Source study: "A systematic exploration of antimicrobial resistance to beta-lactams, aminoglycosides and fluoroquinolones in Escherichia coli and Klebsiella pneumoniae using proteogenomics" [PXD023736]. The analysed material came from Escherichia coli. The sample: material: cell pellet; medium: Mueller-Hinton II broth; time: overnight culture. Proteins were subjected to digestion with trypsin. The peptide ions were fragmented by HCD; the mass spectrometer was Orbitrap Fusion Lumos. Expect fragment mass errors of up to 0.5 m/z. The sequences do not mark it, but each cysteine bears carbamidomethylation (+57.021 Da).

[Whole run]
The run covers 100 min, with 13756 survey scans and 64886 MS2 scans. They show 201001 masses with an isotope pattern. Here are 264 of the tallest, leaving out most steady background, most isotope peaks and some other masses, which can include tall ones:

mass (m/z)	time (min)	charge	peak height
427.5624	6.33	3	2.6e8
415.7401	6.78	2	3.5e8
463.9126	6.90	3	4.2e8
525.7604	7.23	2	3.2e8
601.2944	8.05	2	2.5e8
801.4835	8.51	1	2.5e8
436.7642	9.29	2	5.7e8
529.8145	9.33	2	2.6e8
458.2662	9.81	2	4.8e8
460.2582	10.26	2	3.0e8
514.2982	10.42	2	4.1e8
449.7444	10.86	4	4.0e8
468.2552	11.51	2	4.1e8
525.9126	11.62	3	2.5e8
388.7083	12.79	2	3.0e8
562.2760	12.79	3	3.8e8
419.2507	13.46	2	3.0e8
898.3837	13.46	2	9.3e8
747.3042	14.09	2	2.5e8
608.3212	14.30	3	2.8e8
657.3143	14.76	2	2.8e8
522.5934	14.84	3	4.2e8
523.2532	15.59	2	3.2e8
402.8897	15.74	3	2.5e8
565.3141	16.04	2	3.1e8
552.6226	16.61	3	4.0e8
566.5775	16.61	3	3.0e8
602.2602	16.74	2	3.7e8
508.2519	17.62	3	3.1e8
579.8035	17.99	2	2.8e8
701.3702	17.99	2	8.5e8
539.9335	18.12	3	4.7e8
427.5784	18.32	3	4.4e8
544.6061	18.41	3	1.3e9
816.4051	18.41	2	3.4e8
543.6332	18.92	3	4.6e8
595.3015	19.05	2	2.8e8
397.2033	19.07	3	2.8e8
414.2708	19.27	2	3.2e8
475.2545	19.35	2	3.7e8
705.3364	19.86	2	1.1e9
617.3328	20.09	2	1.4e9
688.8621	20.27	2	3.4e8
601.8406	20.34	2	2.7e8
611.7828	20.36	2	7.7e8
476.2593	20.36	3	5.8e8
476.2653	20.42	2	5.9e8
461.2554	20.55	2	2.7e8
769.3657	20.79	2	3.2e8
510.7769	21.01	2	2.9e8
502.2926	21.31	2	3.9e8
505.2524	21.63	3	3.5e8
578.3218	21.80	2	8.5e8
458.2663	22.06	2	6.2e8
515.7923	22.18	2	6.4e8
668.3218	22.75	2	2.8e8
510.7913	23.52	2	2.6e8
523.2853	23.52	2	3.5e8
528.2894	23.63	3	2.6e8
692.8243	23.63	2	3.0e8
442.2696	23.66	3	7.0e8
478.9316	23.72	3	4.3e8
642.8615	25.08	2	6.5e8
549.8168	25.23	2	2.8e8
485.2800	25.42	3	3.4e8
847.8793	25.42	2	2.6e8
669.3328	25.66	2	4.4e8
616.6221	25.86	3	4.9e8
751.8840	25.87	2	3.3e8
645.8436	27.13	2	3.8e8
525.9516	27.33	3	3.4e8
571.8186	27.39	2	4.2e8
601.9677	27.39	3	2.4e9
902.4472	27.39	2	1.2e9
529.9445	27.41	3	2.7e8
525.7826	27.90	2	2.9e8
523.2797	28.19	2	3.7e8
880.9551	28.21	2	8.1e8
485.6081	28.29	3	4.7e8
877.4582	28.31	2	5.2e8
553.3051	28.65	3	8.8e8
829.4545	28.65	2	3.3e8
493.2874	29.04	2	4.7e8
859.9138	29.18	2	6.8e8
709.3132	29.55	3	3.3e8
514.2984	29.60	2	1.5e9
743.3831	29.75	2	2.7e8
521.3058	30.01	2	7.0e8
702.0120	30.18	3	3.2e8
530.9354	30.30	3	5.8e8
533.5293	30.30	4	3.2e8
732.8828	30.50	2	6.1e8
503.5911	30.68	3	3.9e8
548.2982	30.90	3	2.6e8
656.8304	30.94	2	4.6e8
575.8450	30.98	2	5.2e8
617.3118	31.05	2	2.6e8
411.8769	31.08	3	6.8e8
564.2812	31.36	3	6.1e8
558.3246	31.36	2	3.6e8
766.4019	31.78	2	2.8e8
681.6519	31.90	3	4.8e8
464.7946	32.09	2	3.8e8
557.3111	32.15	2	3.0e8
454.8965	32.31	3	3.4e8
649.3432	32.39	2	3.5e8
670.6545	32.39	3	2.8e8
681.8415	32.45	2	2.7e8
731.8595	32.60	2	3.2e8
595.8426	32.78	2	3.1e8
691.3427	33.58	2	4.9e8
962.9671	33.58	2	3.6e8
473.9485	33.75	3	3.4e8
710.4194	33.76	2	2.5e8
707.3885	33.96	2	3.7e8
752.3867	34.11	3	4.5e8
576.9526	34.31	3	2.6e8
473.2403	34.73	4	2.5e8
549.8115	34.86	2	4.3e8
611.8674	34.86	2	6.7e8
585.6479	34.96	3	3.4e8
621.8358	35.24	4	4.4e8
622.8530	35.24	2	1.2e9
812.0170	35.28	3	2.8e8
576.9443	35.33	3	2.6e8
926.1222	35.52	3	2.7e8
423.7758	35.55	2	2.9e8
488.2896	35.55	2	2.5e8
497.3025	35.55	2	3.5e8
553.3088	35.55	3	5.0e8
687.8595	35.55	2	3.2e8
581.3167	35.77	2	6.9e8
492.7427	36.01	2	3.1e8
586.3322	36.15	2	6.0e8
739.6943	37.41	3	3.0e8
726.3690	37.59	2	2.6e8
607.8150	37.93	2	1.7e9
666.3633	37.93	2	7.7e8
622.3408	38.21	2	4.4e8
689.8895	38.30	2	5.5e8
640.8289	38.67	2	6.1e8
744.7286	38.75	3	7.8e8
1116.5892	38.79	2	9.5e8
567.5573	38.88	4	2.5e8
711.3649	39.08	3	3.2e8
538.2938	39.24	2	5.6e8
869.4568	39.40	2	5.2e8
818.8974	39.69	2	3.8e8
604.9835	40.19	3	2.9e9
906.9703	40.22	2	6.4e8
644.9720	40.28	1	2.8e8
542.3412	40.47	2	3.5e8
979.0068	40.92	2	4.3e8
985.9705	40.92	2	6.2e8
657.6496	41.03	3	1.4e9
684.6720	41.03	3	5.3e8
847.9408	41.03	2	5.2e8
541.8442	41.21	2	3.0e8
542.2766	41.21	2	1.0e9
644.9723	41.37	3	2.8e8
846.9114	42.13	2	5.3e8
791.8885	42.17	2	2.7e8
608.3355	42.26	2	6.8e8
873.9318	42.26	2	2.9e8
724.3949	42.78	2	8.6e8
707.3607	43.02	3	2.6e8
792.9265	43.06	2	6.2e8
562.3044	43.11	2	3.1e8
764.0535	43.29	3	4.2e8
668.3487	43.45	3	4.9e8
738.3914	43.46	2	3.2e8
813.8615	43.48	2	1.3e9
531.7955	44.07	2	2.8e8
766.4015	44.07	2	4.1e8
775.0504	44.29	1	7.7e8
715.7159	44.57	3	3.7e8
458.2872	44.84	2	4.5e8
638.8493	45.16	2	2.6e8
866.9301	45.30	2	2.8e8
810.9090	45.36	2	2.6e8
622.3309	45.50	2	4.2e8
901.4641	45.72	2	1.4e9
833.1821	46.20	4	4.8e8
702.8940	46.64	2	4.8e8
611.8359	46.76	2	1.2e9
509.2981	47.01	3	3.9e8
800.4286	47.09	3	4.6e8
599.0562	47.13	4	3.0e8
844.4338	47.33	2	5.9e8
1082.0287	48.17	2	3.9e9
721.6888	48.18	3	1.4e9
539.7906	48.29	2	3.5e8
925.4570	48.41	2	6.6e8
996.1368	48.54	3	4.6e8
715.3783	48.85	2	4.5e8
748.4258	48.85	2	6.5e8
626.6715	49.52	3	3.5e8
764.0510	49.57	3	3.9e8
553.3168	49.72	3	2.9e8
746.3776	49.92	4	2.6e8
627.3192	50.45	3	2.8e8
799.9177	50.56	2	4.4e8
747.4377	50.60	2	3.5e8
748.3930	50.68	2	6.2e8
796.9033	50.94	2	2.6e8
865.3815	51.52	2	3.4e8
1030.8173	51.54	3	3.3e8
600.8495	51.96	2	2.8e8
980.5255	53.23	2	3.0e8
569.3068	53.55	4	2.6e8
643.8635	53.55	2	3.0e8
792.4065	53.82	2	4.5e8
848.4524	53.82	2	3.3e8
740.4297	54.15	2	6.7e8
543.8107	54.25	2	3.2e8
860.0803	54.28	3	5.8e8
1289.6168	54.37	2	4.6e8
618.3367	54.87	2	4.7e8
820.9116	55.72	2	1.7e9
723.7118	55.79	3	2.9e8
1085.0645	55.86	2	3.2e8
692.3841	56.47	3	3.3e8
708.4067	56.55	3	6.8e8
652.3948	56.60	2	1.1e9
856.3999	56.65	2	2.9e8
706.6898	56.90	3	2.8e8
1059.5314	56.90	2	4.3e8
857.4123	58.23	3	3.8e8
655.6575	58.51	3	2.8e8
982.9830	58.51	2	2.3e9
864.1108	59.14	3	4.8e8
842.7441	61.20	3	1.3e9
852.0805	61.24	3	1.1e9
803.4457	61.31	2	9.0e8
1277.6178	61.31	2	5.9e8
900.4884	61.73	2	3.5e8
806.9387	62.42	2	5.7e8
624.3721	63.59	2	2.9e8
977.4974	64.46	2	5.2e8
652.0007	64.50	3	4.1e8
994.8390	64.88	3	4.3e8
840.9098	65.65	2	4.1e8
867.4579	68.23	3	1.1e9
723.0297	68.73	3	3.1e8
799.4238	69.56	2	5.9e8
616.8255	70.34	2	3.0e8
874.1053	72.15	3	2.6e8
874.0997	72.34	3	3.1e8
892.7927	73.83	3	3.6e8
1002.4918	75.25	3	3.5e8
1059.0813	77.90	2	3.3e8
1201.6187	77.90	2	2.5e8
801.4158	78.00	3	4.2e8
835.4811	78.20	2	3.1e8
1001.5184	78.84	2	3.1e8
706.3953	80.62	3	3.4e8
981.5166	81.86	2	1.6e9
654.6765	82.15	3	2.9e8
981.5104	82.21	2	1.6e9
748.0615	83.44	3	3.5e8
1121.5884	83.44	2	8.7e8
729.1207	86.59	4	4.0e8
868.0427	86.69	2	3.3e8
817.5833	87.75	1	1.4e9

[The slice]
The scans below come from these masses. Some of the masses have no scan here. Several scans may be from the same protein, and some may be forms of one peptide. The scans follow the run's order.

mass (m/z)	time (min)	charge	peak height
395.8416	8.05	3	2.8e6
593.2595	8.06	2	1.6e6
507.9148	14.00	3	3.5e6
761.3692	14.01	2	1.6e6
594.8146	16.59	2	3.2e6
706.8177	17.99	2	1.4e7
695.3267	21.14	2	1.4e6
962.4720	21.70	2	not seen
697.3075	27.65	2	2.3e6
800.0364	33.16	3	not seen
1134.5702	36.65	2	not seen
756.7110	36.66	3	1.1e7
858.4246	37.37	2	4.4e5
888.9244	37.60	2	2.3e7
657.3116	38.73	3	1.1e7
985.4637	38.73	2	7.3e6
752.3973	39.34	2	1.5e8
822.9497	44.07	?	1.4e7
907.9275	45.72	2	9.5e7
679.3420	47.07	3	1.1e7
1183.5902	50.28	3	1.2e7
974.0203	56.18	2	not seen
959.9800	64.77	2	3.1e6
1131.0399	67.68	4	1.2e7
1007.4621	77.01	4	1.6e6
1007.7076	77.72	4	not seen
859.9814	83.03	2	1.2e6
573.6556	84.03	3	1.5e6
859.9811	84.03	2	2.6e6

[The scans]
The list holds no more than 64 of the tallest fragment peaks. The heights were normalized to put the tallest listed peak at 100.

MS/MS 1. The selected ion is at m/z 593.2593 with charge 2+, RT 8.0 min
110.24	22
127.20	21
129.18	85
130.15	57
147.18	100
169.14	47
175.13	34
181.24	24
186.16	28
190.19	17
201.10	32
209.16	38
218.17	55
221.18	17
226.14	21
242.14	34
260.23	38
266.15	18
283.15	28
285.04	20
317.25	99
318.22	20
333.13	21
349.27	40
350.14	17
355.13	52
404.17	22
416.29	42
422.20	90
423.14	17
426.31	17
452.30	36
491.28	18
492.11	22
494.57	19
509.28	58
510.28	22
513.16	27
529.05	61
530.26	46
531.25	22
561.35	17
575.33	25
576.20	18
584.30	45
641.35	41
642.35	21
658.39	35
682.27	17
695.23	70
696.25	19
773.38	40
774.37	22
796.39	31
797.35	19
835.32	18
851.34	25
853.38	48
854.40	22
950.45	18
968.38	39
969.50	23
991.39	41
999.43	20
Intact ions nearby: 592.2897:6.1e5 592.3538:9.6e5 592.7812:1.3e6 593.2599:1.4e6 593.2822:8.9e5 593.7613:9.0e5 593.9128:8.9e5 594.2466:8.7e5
Assignment: GCDGPW(kyn)GPHAK (prob. 0.90)
From: Succinate dehydrogenase flavoprotein subunit (sdhA, P0AC43)
Labelled peaks:
m/z 110.24: immonium H
m/z 129.18: y1-H2O
m/z 147.18: y1
m/z 190.19: a2
m/z 218.17: y2 or b2
m/z 333.13: b3
m/z 355.13: y3
m/z 452.30: y4
m/z 509.28: y5
m/z 510.28: y5 iso1
m/z 584.30: p-H2O++
m/z 682.27: y6-NH3
m/z 796.39: y7
m/z 797.35: y7 iso1
m/z 853.38: y8
m/z 854.40: y8 iso1
m/z 950.45: b9-H2O or y9-H2O
m/z 968.38: y9 or b9

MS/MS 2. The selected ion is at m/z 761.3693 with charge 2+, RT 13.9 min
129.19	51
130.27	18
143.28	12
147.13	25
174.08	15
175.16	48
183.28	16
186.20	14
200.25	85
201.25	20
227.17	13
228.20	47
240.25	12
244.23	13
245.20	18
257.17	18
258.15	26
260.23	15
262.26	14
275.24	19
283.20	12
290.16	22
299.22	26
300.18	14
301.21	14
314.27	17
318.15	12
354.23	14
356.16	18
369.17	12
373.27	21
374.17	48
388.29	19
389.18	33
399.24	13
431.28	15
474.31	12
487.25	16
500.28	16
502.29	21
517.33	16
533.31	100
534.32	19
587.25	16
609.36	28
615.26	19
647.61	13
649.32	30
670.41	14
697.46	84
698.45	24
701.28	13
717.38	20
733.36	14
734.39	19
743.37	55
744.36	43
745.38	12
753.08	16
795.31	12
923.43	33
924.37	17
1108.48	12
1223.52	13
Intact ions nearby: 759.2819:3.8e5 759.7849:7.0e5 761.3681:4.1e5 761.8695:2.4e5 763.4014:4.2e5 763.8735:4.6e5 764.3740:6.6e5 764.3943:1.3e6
Assignment: NLADGKGAADGTNW(kyn)K (prob. 0.85)
From: D-galactose/methyl-galactoside binding periplasmic protein MglB (mglB, P0AEE5)
Labelled peaks:
m/z 129.19: y1-H2O
m/z 147.13: y1
m/z 200.25: a2
m/z 228.20: b2
m/z 299.22: b3
m/z 389.18: y7-H2O++
m/z 609.36: y5
m/z 795.31: y7
m/z 923.43: y9
m/z 924.37: y9 iso1
m/z 1108.48: y11
m/z 1223.52: y12

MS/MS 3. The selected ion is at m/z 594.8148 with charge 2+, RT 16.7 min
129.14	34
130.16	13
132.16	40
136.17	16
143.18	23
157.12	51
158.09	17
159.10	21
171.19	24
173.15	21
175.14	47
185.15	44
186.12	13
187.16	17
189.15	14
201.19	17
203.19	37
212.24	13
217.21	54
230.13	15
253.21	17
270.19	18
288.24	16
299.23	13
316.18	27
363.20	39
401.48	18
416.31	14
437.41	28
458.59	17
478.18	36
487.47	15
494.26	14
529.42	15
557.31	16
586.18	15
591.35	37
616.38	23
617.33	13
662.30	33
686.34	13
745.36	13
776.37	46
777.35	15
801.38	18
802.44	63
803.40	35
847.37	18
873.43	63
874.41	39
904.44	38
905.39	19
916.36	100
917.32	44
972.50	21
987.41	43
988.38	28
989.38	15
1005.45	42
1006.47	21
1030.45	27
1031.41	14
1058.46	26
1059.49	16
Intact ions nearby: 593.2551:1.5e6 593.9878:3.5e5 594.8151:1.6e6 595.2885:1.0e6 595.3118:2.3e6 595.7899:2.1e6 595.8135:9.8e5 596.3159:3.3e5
Assignment: TDVAGEAEKLR (prob. 0.99)
From: GTP-binding protein (yjiA, Q8XB66)
Labelled peaks:
m/z 157.12: y1-H2O
m/z 175.14: y1
m/z 189.15: a2
m/z 217.21: b2
m/z 270.19: y2-H2O
m/z 288.24: y2
m/z 316.18: b3
m/z 416.31: y3
m/z 437.41: y8++
m/z 616.38: y5
m/z 745.36: y6
m/z 802.44: y7
m/z 803.40: y7 iso1
m/z 873.43: y8
m/z 874.41: y8 iso1
m/z 972.50: y9

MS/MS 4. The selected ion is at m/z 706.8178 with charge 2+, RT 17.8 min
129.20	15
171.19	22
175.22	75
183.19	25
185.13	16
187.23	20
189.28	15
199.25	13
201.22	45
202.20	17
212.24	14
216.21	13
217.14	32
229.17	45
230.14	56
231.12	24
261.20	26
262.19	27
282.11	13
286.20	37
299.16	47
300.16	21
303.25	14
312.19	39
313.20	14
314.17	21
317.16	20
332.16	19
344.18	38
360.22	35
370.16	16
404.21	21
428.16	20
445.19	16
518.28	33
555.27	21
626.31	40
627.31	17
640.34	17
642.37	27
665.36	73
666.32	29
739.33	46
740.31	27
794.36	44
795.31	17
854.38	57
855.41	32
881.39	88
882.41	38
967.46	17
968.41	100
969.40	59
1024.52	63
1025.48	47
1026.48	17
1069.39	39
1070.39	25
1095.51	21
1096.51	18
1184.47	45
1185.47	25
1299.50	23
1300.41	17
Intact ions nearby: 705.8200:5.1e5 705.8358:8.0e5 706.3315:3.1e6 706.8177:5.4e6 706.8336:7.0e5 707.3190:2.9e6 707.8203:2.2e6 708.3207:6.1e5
Assignment: LDDTSSEFNTQR (prob. 0.99)
From: Succinate dehydrogenase flavoprotein subunit (sdhA, P0AC43)
Labelled peaks:
m/z 175.22: y1
m/z 201.22: a2
m/z 229.17: b2
m/z 303.25: y2
m/z 344.18: b3
m/z 404.21: y3
m/z 428.16: b4-NH3
m/z 445.19: b4
m/z 518.28: y4
m/z 665.36: y5
m/z 666.32: y5 iso1
m/z 794.36: y6
m/z 795.31: y6 iso1
m/z 881.39: y7
m/z 882.41: y7 iso1
m/z 968.41: y8
m/z 969.40: y8 iso1
m/z 1069.39: y9
m/z 1070.39: y9 iso1
m/z 1184.47: y10
m/z 1185.47: y10 iso1
m/z 1299.50: y11
m/z 1300.41: y11 iso1

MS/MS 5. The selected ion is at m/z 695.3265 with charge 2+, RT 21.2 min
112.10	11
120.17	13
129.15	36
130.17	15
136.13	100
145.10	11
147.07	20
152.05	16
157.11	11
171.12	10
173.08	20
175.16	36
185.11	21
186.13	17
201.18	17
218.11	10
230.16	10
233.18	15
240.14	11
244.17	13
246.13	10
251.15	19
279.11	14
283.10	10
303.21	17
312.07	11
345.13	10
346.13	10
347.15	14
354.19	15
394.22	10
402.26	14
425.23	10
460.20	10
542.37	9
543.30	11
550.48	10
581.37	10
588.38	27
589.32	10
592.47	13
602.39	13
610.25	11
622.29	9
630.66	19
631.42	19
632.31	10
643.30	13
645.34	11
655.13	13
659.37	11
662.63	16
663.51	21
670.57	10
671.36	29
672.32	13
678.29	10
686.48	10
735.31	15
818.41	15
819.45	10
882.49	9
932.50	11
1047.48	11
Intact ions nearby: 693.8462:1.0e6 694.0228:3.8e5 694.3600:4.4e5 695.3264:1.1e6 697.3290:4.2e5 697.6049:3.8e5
Assignment: YDDNFM(ox)SVVRK (prob. 0.99)
From: D-galactose/methyl-galactoside binding periplasmic protein MglB (mglB, P0AEE5)
Labelled peaks:
m/z 120.17: immonium F
m/z 129.15: y1-H2O
m/z 147.07: y1
m/z 251.15: a2
m/z 279.11: b2
m/z 303.21: y2
m/z 394.22: b3
m/z 402.26: y3
m/z 588.38: y5
m/z 589.32: y5 iso1
m/z 655.13: b5
m/z 686.48: p-H2O++
m/z 735.31: y6
m/z 882.49: y7

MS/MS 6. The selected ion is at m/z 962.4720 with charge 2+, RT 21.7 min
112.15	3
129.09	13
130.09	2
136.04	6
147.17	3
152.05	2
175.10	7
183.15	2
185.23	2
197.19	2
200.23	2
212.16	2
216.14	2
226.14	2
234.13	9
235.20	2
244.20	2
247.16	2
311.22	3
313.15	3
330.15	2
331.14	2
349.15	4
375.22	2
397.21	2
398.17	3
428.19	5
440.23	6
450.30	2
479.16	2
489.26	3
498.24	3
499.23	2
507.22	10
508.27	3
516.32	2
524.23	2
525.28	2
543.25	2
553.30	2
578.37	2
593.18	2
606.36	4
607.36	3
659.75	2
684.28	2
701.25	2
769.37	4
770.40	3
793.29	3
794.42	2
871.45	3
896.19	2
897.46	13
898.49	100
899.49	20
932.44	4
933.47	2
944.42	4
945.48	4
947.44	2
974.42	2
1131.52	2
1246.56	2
Assignment: KALDSYDKAYYVGTDSK (prob. 0.99)
From: D-galactose/methyl-galactoside binding periplasmic protein MglB (mglB, P0AEE5)
Labelled peaks:
m/z 129.09: y1-H2O
m/z 136.04: immonium Y
m/z 147.17: y1
m/z 183.15: b2-NH3
m/z 200.23: b2
m/z 216.14: y2-H2O
m/z 234.13: y2
m/z 313.15: b3
m/z 331.14: y3-H2O
m/z 349.15: y3
m/z 428.19: b4
m/z 450.30: y4
m/z 489.26: y5-H2O
m/z 498.24: b5-NH3
m/z 507.22: y5
m/z 508.27: y5 iso1
m/z 606.36: y6
m/z 769.37: y7
m/z 793.29: b7
m/z 794.42: b7 iso1
m/z 898.49: y16++
m/z 932.44: y8
m/z 933.47: y8 iso1
m/z 974.42: b9-H2O
m/z 1131.52: y10
m/z 1246.56: y11

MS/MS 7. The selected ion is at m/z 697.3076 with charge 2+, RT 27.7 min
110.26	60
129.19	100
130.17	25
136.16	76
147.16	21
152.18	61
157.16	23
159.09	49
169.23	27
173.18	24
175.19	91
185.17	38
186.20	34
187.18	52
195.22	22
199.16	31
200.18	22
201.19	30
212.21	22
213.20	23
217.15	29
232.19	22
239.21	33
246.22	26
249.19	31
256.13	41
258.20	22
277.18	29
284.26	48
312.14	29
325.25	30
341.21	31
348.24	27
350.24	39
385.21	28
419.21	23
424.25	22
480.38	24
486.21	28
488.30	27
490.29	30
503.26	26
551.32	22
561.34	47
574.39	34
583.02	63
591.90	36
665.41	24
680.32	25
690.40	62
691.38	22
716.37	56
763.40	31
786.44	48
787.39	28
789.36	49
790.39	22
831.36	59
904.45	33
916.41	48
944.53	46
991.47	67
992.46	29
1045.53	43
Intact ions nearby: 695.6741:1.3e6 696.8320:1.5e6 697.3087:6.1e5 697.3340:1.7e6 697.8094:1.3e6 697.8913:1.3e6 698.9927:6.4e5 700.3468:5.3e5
Assignment: DASESDVEASLDR (prob. 0.99)
From: Succinate dehydrogenase flavoprotein subunit (sdhA, P0AC43)
Labelled peaks:
m/z 157.16: y1-H2O
m/z 159.09: a2
m/z 169.23: b2-H2O
m/z 175.19: y1
m/z 187.18: b2
m/z 246.22: a3
m/z 256.13: b3-H2O
m/z 385.21: b4-H2O
m/z 490.29: y4
m/z 561.34: y5
m/z 690.40: y6
m/z 691.38: y6 iso1
m/z 789.36: y7
m/z 790.39: y7 iso1
m/z 904.45: y8
m/z 991.47: y9
m/z 992.46: y9 iso1

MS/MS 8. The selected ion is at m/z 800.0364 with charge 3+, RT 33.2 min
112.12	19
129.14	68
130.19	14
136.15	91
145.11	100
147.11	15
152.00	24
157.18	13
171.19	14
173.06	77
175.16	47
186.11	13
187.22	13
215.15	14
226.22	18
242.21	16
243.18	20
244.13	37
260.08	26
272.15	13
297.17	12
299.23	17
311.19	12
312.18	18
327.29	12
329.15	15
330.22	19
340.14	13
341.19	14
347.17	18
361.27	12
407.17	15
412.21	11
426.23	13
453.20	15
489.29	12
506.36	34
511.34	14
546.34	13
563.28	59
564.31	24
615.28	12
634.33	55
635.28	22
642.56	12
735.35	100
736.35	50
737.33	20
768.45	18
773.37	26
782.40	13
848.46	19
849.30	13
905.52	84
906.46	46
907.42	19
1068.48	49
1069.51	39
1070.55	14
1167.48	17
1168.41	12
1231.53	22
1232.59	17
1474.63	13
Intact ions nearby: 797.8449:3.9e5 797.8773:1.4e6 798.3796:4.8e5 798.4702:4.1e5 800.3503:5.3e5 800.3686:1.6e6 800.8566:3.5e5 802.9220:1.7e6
Assignment: TASSGDYNKN(deam)QYYGITAGPAYR (prob. 0.35); TASSGDYN(deam)KNQYYGITAGPAYR (prob. 0.30); TASSGDYNKNQ(deam)YYGITAGPAYR (prob. 0.25)
From: Outer membrane protein X (ompX, P0A919)
Labelled peaks (best match):
m/z 136.15: immonium Y
m/z 145.11: a2
m/z 157.18: y1-H2O
m/z 173.06: b2
m/z 175.16: y1
m/z 260.08: b3
m/z 329.15: b4-H2O
m/z 347.17: b4
m/z 453.20: y9++
m/z 489.29: y4-NH3
m/z 506.36: y4
m/z 546.34: y5-NH3
m/z 563.28: y5
m/z 564.31: y5 iso1
m/z 634.33: y6
m/z 635.28: y6 iso1
m/z 735.35: y7
m/z 736.35: y7 iso1
m/z 848.46: y8
m/z 905.52: y9
m/z 906.46: y9 iso1
m/z 1068.48: y10
m/z 1069.51: y10 iso1
m/z 1167.48: b11
m/z 1168.41: b11 iso1
m/z 1231.53: y11
m/z 1232.59: y11 iso1
m/z 1474.63: y13

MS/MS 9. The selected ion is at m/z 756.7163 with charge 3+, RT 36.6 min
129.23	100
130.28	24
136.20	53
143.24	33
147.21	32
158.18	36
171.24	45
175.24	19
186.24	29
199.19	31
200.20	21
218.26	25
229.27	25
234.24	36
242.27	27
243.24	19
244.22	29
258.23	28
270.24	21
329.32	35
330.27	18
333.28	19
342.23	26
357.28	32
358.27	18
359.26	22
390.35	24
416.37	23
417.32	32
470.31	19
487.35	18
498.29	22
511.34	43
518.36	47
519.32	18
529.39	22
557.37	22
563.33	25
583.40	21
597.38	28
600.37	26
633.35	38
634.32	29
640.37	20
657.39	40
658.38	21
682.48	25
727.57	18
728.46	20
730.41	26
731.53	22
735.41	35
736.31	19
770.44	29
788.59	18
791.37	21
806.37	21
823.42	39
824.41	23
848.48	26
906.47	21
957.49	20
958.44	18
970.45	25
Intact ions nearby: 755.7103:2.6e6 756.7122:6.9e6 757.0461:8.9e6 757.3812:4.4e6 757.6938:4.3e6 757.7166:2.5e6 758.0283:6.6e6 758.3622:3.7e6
Assignment: GIKTEQLQLDTAM(ox)W(kyn)DTAQAK (prob. 0.90)
From: D-galactose/methyl-galactoside binding periplasmic protein MglB (mglB, P0AEE5)
Labelled peaks:
m/z 129.23: y1-H2O
m/z 143.24: a2
m/z 147.21: y1
m/z 171.24: b2
m/z 218.26: y2
m/z 329.32: b6++
m/z 417.32: y4
m/z 511.34: b5-H2O
m/z 518.36: y5
m/z 519.32: y5 iso1
m/z 529.39: b5
m/z 633.35: y6
m/z 640.37: b6-NH3
m/z 657.39: b6
m/z 658.38: b6 iso1
m/z 770.44: b7
m/z 806.37: y7-NH3 or y14++
m/z 823.42: y7
m/z 824.41: y7 iso1
m/z 970.45: y8

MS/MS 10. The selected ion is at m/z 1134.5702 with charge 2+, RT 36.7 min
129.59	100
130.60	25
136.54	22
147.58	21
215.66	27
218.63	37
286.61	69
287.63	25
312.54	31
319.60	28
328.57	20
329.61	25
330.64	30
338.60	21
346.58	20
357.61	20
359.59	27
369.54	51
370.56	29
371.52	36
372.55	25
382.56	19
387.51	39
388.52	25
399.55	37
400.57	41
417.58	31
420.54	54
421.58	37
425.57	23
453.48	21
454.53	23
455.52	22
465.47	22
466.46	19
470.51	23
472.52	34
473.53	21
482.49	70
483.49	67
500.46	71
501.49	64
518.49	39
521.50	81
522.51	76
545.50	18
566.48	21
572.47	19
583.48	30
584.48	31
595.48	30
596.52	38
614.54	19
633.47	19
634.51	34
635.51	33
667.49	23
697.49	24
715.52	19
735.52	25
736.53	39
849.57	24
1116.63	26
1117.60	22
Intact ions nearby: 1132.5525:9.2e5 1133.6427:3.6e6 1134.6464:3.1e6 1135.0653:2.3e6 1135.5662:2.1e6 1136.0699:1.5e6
Assignment: GIKTEQLQLDTAM(ox)W(kyn)DTAQAK (prob. 0.25)
From: D-galactose/methyl-galactoside binding periplasmic protein MglB (mglB, P0AEE5), if the peptide is right
Labelled peaks:
m/z 147.58: y1
m/z 218.63: y2
m/z 328.57: y3-H2O
m/z 346.58: y3
m/z 382.56: b4-H2O
m/z 399.55: y4-H2O
m/z 400.57: b4
m/z 417.58: y4
m/z 518.49: y5
m/z 633.47: y6

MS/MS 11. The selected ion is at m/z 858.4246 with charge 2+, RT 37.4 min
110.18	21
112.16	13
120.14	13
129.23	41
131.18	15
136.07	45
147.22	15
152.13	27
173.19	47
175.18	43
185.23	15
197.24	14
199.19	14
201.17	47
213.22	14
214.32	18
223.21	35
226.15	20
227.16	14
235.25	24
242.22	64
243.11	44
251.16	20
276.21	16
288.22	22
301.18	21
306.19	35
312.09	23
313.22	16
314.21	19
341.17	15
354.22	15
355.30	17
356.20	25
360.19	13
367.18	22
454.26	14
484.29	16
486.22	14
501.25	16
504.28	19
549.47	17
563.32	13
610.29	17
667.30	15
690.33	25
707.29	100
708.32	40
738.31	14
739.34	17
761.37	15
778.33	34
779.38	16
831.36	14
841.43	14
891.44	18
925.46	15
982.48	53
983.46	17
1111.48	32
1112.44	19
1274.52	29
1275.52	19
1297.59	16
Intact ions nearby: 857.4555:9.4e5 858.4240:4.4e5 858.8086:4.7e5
Assignment: unidentified

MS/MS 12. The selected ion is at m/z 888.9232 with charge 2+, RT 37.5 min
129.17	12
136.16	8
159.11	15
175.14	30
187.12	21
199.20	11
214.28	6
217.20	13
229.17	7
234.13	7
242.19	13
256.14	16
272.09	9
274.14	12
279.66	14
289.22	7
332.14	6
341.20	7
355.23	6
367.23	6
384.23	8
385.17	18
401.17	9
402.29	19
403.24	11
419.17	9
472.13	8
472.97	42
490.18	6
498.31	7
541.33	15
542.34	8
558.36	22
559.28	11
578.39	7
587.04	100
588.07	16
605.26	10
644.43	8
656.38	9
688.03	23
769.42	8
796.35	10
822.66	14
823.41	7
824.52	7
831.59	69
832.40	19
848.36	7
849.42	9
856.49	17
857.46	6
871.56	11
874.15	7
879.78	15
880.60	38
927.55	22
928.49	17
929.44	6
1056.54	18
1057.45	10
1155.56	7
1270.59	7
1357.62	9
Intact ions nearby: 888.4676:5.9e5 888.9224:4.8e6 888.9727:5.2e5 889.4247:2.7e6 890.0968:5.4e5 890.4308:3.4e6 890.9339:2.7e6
Assignment: DASESDVEASLDRLNR (prob. 0.99)
From: Succinate dehydrogenase flavoprotein subunit (sdhA, P0AC43)
Labelled peaks:
m/z 159.11: a2
m/z 175.14: y1
m/z 187.12: b2
m/z 256.14: b3-H2O
m/z 272.09: y2-NH3
m/z 274.14: b3
m/z 289.22: y2
m/z 384.23: y3-H2O
m/z 385.17: b4-H2O or y3-NH3
m/z 402.29: y3
m/z 472.13: b5-H2O
m/z 472.97: y8++
m/z 490.18: b5
m/z 541.33: y4-NH3
m/z 558.36: y4
m/z 559.28: y4 iso1
m/z 587.04: y10++
m/z 605.26: b6
m/z 644.43: y11++
m/z 656.38: y5-NH3
m/z 688.03: y12++
m/z 769.42: y6-NH3
m/z 822.66: y15-H2O++
m/z 831.59: y15++
m/z 856.49: y7-NH3
m/z 857.46: y7-NH3 iso1
m/z 879.78: p-H2O++
m/z 927.55: y8-NH3
m/z 1056.54: y9-NH3
m/z 1057.45: y9-NH3 iso1
m/z 1155.56: y10-NH3
m/z 1270.59: y11-NH3
m/z 1357.62: b13-H2O or y12-NH3

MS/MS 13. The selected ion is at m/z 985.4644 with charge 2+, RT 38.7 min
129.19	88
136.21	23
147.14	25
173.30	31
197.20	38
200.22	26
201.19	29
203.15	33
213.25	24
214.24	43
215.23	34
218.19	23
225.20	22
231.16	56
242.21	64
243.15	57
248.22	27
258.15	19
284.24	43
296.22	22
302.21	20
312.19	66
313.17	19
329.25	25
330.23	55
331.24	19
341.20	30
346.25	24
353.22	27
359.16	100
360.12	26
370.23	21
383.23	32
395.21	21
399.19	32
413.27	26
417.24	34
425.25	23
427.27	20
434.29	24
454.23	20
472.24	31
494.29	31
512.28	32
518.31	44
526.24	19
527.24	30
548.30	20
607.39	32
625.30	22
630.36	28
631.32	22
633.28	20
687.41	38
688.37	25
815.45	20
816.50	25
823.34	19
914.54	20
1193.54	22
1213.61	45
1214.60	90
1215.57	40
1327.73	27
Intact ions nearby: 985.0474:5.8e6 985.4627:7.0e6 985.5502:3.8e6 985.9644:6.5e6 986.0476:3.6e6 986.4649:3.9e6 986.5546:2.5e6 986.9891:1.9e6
Compared with scan 9, this peptide measures about 298.21 Da lighter. Recurring here: that scan's y1, y2, y4, y5, y6 and y7. Shifted by that mass: that scan's b5 to 231.16 (b2 here), b6 to 359.16 (b3 here), b7 to 472.24 (b4 here).
Assignment: TEQLQLDTAM(ox)W(kyn)DTAQAK (prob. 0.90)
From: D-galactose/methyl-galactoside binding periplasmic protein MglB (mglB, P0AEE5)
Labelled peaks:
m/z 129.19: y1-H2O
m/z 147.14: y1
m/z 200.22: y2-H2O
m/z 201.19: y2-NH3
m/z 203.15: a2
m/z 218.19: y2
m/z 231.16: b2
m/z 329.25: y3-NH3
m/z 341.20: b3-H2O
m/z 346.25: y3
m/z 359.16: b3
m/z 360.12: b3 iso1
m/z 399.19: y4-H2O
m/z 417.24: y4
m/z 454.23: b4-H2O
m/z 472.24: b4
m/z 518.31: y5
m/z 633.28: y6
m/z 823.34: y7

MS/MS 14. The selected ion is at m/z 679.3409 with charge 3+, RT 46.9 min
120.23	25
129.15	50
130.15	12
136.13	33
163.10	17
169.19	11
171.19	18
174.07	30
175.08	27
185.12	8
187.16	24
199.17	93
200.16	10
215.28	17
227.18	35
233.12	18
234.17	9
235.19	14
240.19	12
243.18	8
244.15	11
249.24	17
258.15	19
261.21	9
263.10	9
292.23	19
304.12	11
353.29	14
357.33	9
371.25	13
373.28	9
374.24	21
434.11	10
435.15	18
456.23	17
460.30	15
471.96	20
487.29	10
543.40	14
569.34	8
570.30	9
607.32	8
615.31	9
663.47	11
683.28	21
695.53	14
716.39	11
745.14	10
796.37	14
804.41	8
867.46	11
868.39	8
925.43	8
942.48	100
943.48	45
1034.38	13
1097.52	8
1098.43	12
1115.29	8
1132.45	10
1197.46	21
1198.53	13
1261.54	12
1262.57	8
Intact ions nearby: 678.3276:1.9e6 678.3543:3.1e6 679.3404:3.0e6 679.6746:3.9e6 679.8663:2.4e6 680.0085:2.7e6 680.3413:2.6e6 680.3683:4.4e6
Assignment: IGVTIYKYDDNFM(ox)SVVR (prob. 0.99)
From: D-galactose/methyl-galactoside binding periplasmic protein MglB (mglB, P0AEE5)
Labelled peaks:
m/z 120.23: immonium F
m/z 136.13: immonium Y
m/z 171.19: b2
m/z 187.16: y3++
m/z 353.29: b4-H2O
m/z 371.25: b4
m/z 373.28: y3
m/z 460.30: y4
m/z 607.32: y5
m/z 695.53: y11++
m/z 1098.43: y9
m/z 1261.54: y10
m/z 1262.57: y10 iso1

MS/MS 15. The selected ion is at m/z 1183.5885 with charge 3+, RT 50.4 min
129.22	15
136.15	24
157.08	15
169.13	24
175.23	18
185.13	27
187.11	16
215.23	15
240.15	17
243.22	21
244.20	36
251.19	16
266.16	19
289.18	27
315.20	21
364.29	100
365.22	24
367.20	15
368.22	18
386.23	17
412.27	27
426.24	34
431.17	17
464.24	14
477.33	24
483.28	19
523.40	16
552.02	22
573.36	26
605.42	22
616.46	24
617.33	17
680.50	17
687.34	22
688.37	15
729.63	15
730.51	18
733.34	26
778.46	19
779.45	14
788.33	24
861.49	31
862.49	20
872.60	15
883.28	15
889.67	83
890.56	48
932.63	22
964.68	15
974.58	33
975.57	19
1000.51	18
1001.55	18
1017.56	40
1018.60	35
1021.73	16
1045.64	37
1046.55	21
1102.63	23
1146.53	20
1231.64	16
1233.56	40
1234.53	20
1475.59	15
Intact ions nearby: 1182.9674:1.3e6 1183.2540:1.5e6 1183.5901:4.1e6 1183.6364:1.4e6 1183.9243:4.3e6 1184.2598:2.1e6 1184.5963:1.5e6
Assignment: unknown

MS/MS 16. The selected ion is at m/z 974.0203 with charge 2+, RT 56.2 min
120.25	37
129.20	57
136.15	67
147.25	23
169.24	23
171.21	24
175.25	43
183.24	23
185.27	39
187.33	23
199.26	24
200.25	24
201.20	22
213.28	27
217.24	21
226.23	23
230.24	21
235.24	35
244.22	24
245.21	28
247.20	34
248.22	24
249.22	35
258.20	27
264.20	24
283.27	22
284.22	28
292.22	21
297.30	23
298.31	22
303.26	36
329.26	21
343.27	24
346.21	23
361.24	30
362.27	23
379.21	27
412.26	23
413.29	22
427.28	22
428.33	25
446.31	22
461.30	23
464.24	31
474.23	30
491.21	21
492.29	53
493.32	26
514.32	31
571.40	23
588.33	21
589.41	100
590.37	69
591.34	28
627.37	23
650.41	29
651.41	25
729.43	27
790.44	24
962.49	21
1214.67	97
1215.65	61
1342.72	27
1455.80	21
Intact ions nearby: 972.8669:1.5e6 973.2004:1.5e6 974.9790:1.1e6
Assignment: SM(ox)SGIIQPLTIYGPQGIR (prob. 0.90)
From: Ribonuclease BN (rbn, Q8XCZ0)
Labelled peaks:
m/z 136.15: immonium Y
m/z 175.25: y1
m/z 217.24: b2-H2O
m/z 235.24: b2
m/z 361.24: b4-H2O
m/z 379.21: b4
m/z 464.24: a5
m/z 474.23: b5-H2O
m/z 492.29: b5
m/z 627.37: y6
m/z 790.44: y7
m/z 1214.67: y11
m/z 1215.65: y11 iso1
m/z 1342.72: y12
m/z 1455.80: y13

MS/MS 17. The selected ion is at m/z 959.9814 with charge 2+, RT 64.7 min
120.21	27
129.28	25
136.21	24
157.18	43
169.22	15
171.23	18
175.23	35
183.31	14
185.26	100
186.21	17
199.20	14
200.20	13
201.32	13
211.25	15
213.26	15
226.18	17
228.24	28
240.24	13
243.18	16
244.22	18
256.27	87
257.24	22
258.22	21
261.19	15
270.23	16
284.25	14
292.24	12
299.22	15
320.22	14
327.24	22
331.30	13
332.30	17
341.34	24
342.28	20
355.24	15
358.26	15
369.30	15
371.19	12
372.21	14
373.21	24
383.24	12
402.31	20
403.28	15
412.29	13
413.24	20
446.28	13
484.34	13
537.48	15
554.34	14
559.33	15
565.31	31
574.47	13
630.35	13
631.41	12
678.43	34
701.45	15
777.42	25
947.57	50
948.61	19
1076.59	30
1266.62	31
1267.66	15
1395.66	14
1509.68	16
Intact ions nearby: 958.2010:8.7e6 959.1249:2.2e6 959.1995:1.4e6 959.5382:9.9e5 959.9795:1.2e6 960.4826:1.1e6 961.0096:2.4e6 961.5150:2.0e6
Assignment: ALAIFGDTGPCDAALDLAK (prob. 0.99)
From: Ribonuclease BN (rbn, Q8XCZ0)
Labelled peaks:
m/z 120.21: immonium F
m/z 157.18: a2
m/z 185.26: b2
m/z 228.24: a3
m/z 256.27: b3
m/z 331.30: y3
m/z 341.34: a4
m/z 369.30: b4
m/z 446.28: y4
m/z 537.48: y10++
m/z 559.33: y5
m/z 630.35: y6
m/z 701.45: y7

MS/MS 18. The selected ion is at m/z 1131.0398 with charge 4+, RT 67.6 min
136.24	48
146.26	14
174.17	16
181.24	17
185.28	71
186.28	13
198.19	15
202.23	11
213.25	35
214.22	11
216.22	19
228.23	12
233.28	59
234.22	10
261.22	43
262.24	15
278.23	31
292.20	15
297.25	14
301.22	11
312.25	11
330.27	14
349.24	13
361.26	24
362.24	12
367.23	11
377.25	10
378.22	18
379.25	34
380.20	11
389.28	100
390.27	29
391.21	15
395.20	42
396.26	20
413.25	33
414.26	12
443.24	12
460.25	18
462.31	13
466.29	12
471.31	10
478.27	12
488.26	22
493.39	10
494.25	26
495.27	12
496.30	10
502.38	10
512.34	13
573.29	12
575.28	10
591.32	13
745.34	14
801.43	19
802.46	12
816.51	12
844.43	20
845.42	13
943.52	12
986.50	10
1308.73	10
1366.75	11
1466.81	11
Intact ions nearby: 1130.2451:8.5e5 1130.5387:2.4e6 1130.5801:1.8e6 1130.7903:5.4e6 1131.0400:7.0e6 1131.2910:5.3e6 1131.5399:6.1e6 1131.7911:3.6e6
Assignment: no confident match

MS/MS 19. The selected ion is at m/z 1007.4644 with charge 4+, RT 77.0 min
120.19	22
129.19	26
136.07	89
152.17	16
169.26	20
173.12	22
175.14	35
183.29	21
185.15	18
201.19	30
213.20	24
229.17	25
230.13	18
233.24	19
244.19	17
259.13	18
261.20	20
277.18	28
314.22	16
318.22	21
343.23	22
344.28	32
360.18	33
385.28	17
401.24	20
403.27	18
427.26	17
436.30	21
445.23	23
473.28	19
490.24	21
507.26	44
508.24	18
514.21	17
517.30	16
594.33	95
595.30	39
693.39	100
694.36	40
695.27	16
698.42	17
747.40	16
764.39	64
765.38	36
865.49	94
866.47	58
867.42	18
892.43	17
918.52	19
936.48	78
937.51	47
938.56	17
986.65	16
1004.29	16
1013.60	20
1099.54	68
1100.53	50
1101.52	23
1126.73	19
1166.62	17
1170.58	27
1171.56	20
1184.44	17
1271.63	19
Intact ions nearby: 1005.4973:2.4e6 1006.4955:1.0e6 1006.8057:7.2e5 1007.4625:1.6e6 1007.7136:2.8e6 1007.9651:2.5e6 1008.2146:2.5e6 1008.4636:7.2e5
Compared with scan 4, this peptide measures about 2614.21 Da heavier. Shared peaks include that scan's b2, b3, b4 and y1.
Assignment: LDDTSSEFNTQRVECLELDNLM(ox)ETAYATAVSANFR (prob. 0.99)
From: Succinate dehydrogenase flavoprotein subunit (sdhA, P0AC43)
Labelled peaks:
m/z 120.19: immonium F
m/z 136.07: immonium Y
m/z 175.14: y1
m/z 201.19: a2
m/z 229.17: b2
m/z 344.28: b3
m/z 427.26: b4-H2O
m/z 436.30: y3
m/z 445.23: b4
m/z 490.24: y4-NH3
m/z 507.26: y4
m/z 508.24: y4 iso1
m/z 514.21: b5-H2O
m/z 594.33: y5
m/z 595.30: y5 iso1
m/z 693.39: y6
m/z 694.36: y6 iso1
m/z 747.40: y7-NH3 or b13++
m/z 764.39: y7
m/z 765.38: y7 iso1
m/z 865.49: y8
m/z 866.47: y8 iso1
m/z 918.52: y9-H2O
m/z 936.48: y9
m/z 937.51: y9 iso1
m/z 1099.54: y10
m/z 1100.53: y10 iso1
m/z 1170.58: y11
m/z 1171.56: y11 iso1
m/z 1184.44: b20++
m/z 1271.63: y12

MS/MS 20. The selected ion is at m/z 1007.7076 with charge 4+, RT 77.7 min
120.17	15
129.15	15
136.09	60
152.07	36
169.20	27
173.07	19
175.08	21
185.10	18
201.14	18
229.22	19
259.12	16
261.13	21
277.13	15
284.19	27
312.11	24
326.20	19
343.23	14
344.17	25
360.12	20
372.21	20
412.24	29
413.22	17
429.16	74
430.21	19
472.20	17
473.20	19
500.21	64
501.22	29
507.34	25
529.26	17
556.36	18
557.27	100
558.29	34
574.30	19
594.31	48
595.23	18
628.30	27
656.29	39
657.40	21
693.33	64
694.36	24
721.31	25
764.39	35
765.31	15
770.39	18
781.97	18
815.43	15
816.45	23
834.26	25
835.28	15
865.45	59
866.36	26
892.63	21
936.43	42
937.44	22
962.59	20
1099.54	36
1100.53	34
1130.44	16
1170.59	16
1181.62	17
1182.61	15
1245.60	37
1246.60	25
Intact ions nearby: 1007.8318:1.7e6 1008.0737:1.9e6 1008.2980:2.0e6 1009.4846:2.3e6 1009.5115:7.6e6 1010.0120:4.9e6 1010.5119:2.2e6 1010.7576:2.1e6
Assignment: LDDTSSEFN(deam)TQRVECLELDNLM(ox)ETAYATAVSANFR (prob. 0.35); LDDTSSEFNTQRVECLELDN(deam)LM(ox)ETAYATAVSANFR (prob. 0.20); LDDTSSEFNTQ(deam)RVECLELDNLM(ox)ETAYATAVSANFR (prob. 0.15); LDDTSSEFNTQRVECLELDNLM(ox)ETAYATAVSANFR isolated at M+1 (prob. 0.05)
From: Succinate dehydrogenase flavoprotein subunit (sdhA, P0AC43), if the peptide is right
Labelled peaks (best match):
m/z 120.17: immonium F
m/z 136.09: immonium Y
m/z 175.08: y1
m/z 201.14: a2
m/z 229.22: b2
m/z 326.20: b3-H2O
m/z 344.17: b3
m/z 507.34: y4
m/z 594.31: y5
m/z 595.23: y5 iso1
m/z 693.33: y6
m/z 694.36: y6 iso1
m/z 764.39: y7
m/z 765.31: y7 iso1
m/z 865.45: y8
m/z 866.36: y8 iso1
m/z 892.63: b15++
m/z 936.43: y9
m/z 937.44: y9 iso1
m/z 1099.54: y10
m/z 1170.59: y11

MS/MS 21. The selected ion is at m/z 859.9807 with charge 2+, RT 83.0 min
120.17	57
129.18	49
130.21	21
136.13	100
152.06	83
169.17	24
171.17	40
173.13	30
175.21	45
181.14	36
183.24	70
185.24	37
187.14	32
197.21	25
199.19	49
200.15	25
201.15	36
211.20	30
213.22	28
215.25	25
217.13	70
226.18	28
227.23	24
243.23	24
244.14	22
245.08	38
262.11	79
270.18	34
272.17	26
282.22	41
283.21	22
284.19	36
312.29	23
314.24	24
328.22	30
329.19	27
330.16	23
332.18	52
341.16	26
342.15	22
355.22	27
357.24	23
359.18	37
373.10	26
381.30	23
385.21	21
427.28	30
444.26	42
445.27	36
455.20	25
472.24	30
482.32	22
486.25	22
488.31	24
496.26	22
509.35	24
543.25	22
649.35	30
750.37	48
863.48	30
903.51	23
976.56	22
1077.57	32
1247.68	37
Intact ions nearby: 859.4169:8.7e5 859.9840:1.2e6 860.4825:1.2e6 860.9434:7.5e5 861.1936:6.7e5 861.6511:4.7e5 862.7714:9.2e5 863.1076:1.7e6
Assignment: M(ox)NPIAVTLLTGFLGAGK (prob. 0.99)
From: GTP-binding protein (yjiA, Q8XB66)
Labelled peaks:
m/z 245.08: b2-NH3
m/z 262.11: b2
m/z 314.24: y4-H2O
m/z 332.18: y4
m/z 341.16: b3-H2O
m/z 359.18: b3
m/z 427.28: y5-H2O
m/z 444.26: a4
m/z 445.27: y5
m/z 455.20: b4-NH3
m/z 472.24: b4
m/z 543.25: b5
m/z 649.35: y7
m/z 750.37: y8
m/z 863.48: y9
m/z 976.56: y10
m/z 1077.57: y11
m/z 1247.68: y13

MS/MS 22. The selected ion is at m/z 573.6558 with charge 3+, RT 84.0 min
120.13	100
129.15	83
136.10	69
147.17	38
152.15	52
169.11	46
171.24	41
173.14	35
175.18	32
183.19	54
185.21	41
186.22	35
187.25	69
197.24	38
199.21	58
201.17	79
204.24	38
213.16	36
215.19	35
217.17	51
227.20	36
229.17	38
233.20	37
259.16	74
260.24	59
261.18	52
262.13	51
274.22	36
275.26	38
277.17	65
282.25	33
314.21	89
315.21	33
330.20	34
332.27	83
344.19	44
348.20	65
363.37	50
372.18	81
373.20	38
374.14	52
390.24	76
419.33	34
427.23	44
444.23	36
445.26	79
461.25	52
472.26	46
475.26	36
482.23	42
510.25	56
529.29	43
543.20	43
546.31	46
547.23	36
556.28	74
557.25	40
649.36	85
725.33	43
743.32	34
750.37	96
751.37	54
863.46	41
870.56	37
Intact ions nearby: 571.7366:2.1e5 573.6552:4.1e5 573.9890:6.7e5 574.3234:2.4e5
The same neutral mass as scan 21, at another charge. Recurring here: scan 21's b4, b5, y4, y5, y7, y8 and y9.
Assignment: M(ox)NPIAVTLLTGFLGAGK (prob. 0.99)
From: GTP-binding protein (yjiA, Q8XB66)
Labelled peaks:
m/z 120.13: immonium F
m/z 147.17: y1
m/z 204.24: y2
m/z 275.26: y3
m/z 332.27: y4
m/z 445.26: y5
m/z 472.26: b4
m/z 543.20: b5
m/z 649.36: y7
m/z 743.32: b7
m/z 750.37: y8
m/z 751.37: y8 iso1
m/z 863.46: y9

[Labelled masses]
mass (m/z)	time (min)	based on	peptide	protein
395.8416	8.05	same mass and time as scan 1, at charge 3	GCDGPW(kyn)GPHAK	sdhA
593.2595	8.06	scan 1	GCDGPW(kyn)GPHAK	sdhA
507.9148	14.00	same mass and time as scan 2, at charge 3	NLADGKGAADGTNW(kyn)K	mglB
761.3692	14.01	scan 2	NLADGKGAADGTNW(kyn)K	mglB
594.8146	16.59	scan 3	TDVAGEAEKLR	yjiA
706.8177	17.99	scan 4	LDDTSSEFNTQR	sdhA
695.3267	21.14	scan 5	YDDNFM(ox)SVVRK	mglB
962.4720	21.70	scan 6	KALDSYDKAYYVGTDSK	mglB
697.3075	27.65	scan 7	DASESDVEASLDR	sdhA
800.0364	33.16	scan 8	TASSGDYNKN(deam)QYYGITAGPAYR (site uncertain)	ompX
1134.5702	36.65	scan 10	GIKTEQLQLDTAM(ox)W(kyn)DTAQAK (only a guess)	mglB, if the peptide is right
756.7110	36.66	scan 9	GIKTEQLQLDTAM(ox)W(kyn)DTAQAK	mglB
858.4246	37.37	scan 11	no label	-
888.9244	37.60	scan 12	DASESDVEASLDRLNR	sdhA
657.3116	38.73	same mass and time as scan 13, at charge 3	TEQLQLDTAM(ox)W(kyn)DTAQAK	mglB
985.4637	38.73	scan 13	TEQLQLDTAM(ox)W(kyn)DTAQAK	mglB
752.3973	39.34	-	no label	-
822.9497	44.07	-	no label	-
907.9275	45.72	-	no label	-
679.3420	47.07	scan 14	IGVTIYKYDDNFM(ox)SVVR	mglB
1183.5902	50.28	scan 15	no label	-
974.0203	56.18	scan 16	SM(ox)SGIIQPLTIYGPQGIR	rbn
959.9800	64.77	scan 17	ALAIFGDTGPCDAALDLAK	rbn
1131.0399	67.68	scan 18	no label	-
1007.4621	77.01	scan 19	LDDTSSEFNTQRVECLELDNLM(ox)ETAYATAVSANFR	sdhA
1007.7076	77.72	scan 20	LDDTSSEFN(deam)TQRVECLELDNLM(ox)ETAYATAVSANFR (only a guess)	sdhA, if the peptide is right
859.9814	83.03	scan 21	M(ox)NPIAVTLLTGFLGAGK	yjiA
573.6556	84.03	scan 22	M(ox)NPIAVTLLTGFLGAGK	yjiA
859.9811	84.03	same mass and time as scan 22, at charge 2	M(ox)NPIAVTLLTGFLGAGK	yjiA

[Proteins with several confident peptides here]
- Scans 1, 4, 7, 12 and 19: 5 peptides of Succinate dehydrogenase flavoprotein subunit (sdhA, P0AC43). These scans cover residues 302-312, 431-446 and 499-533 of its 588 residues. Scan 20 may belong here too.
- Scans 2, 5, 6, 9, 13 and 14: 6 peptides of D-galactose/methyl-galactoside binding periplasmic protein MglB (mglB, P0AEE5). These scans cover residues 28-45, 120-136, 193-212 and 294-308 of its 332 residues. Scan 10 may belong here too.
- Scans 3, 21 and 22: 2 peptides of GTP-binding protein (yjiA, Q8XB66). These scans cover residues 1-17 and 160-170 of its 318 residues.
- Scans 16 and 17: 2 peptides of Ribonuclease BN (rbn, Q8XCZ0). These scans cover residues 81-98 and 206-224 of its 305 residues.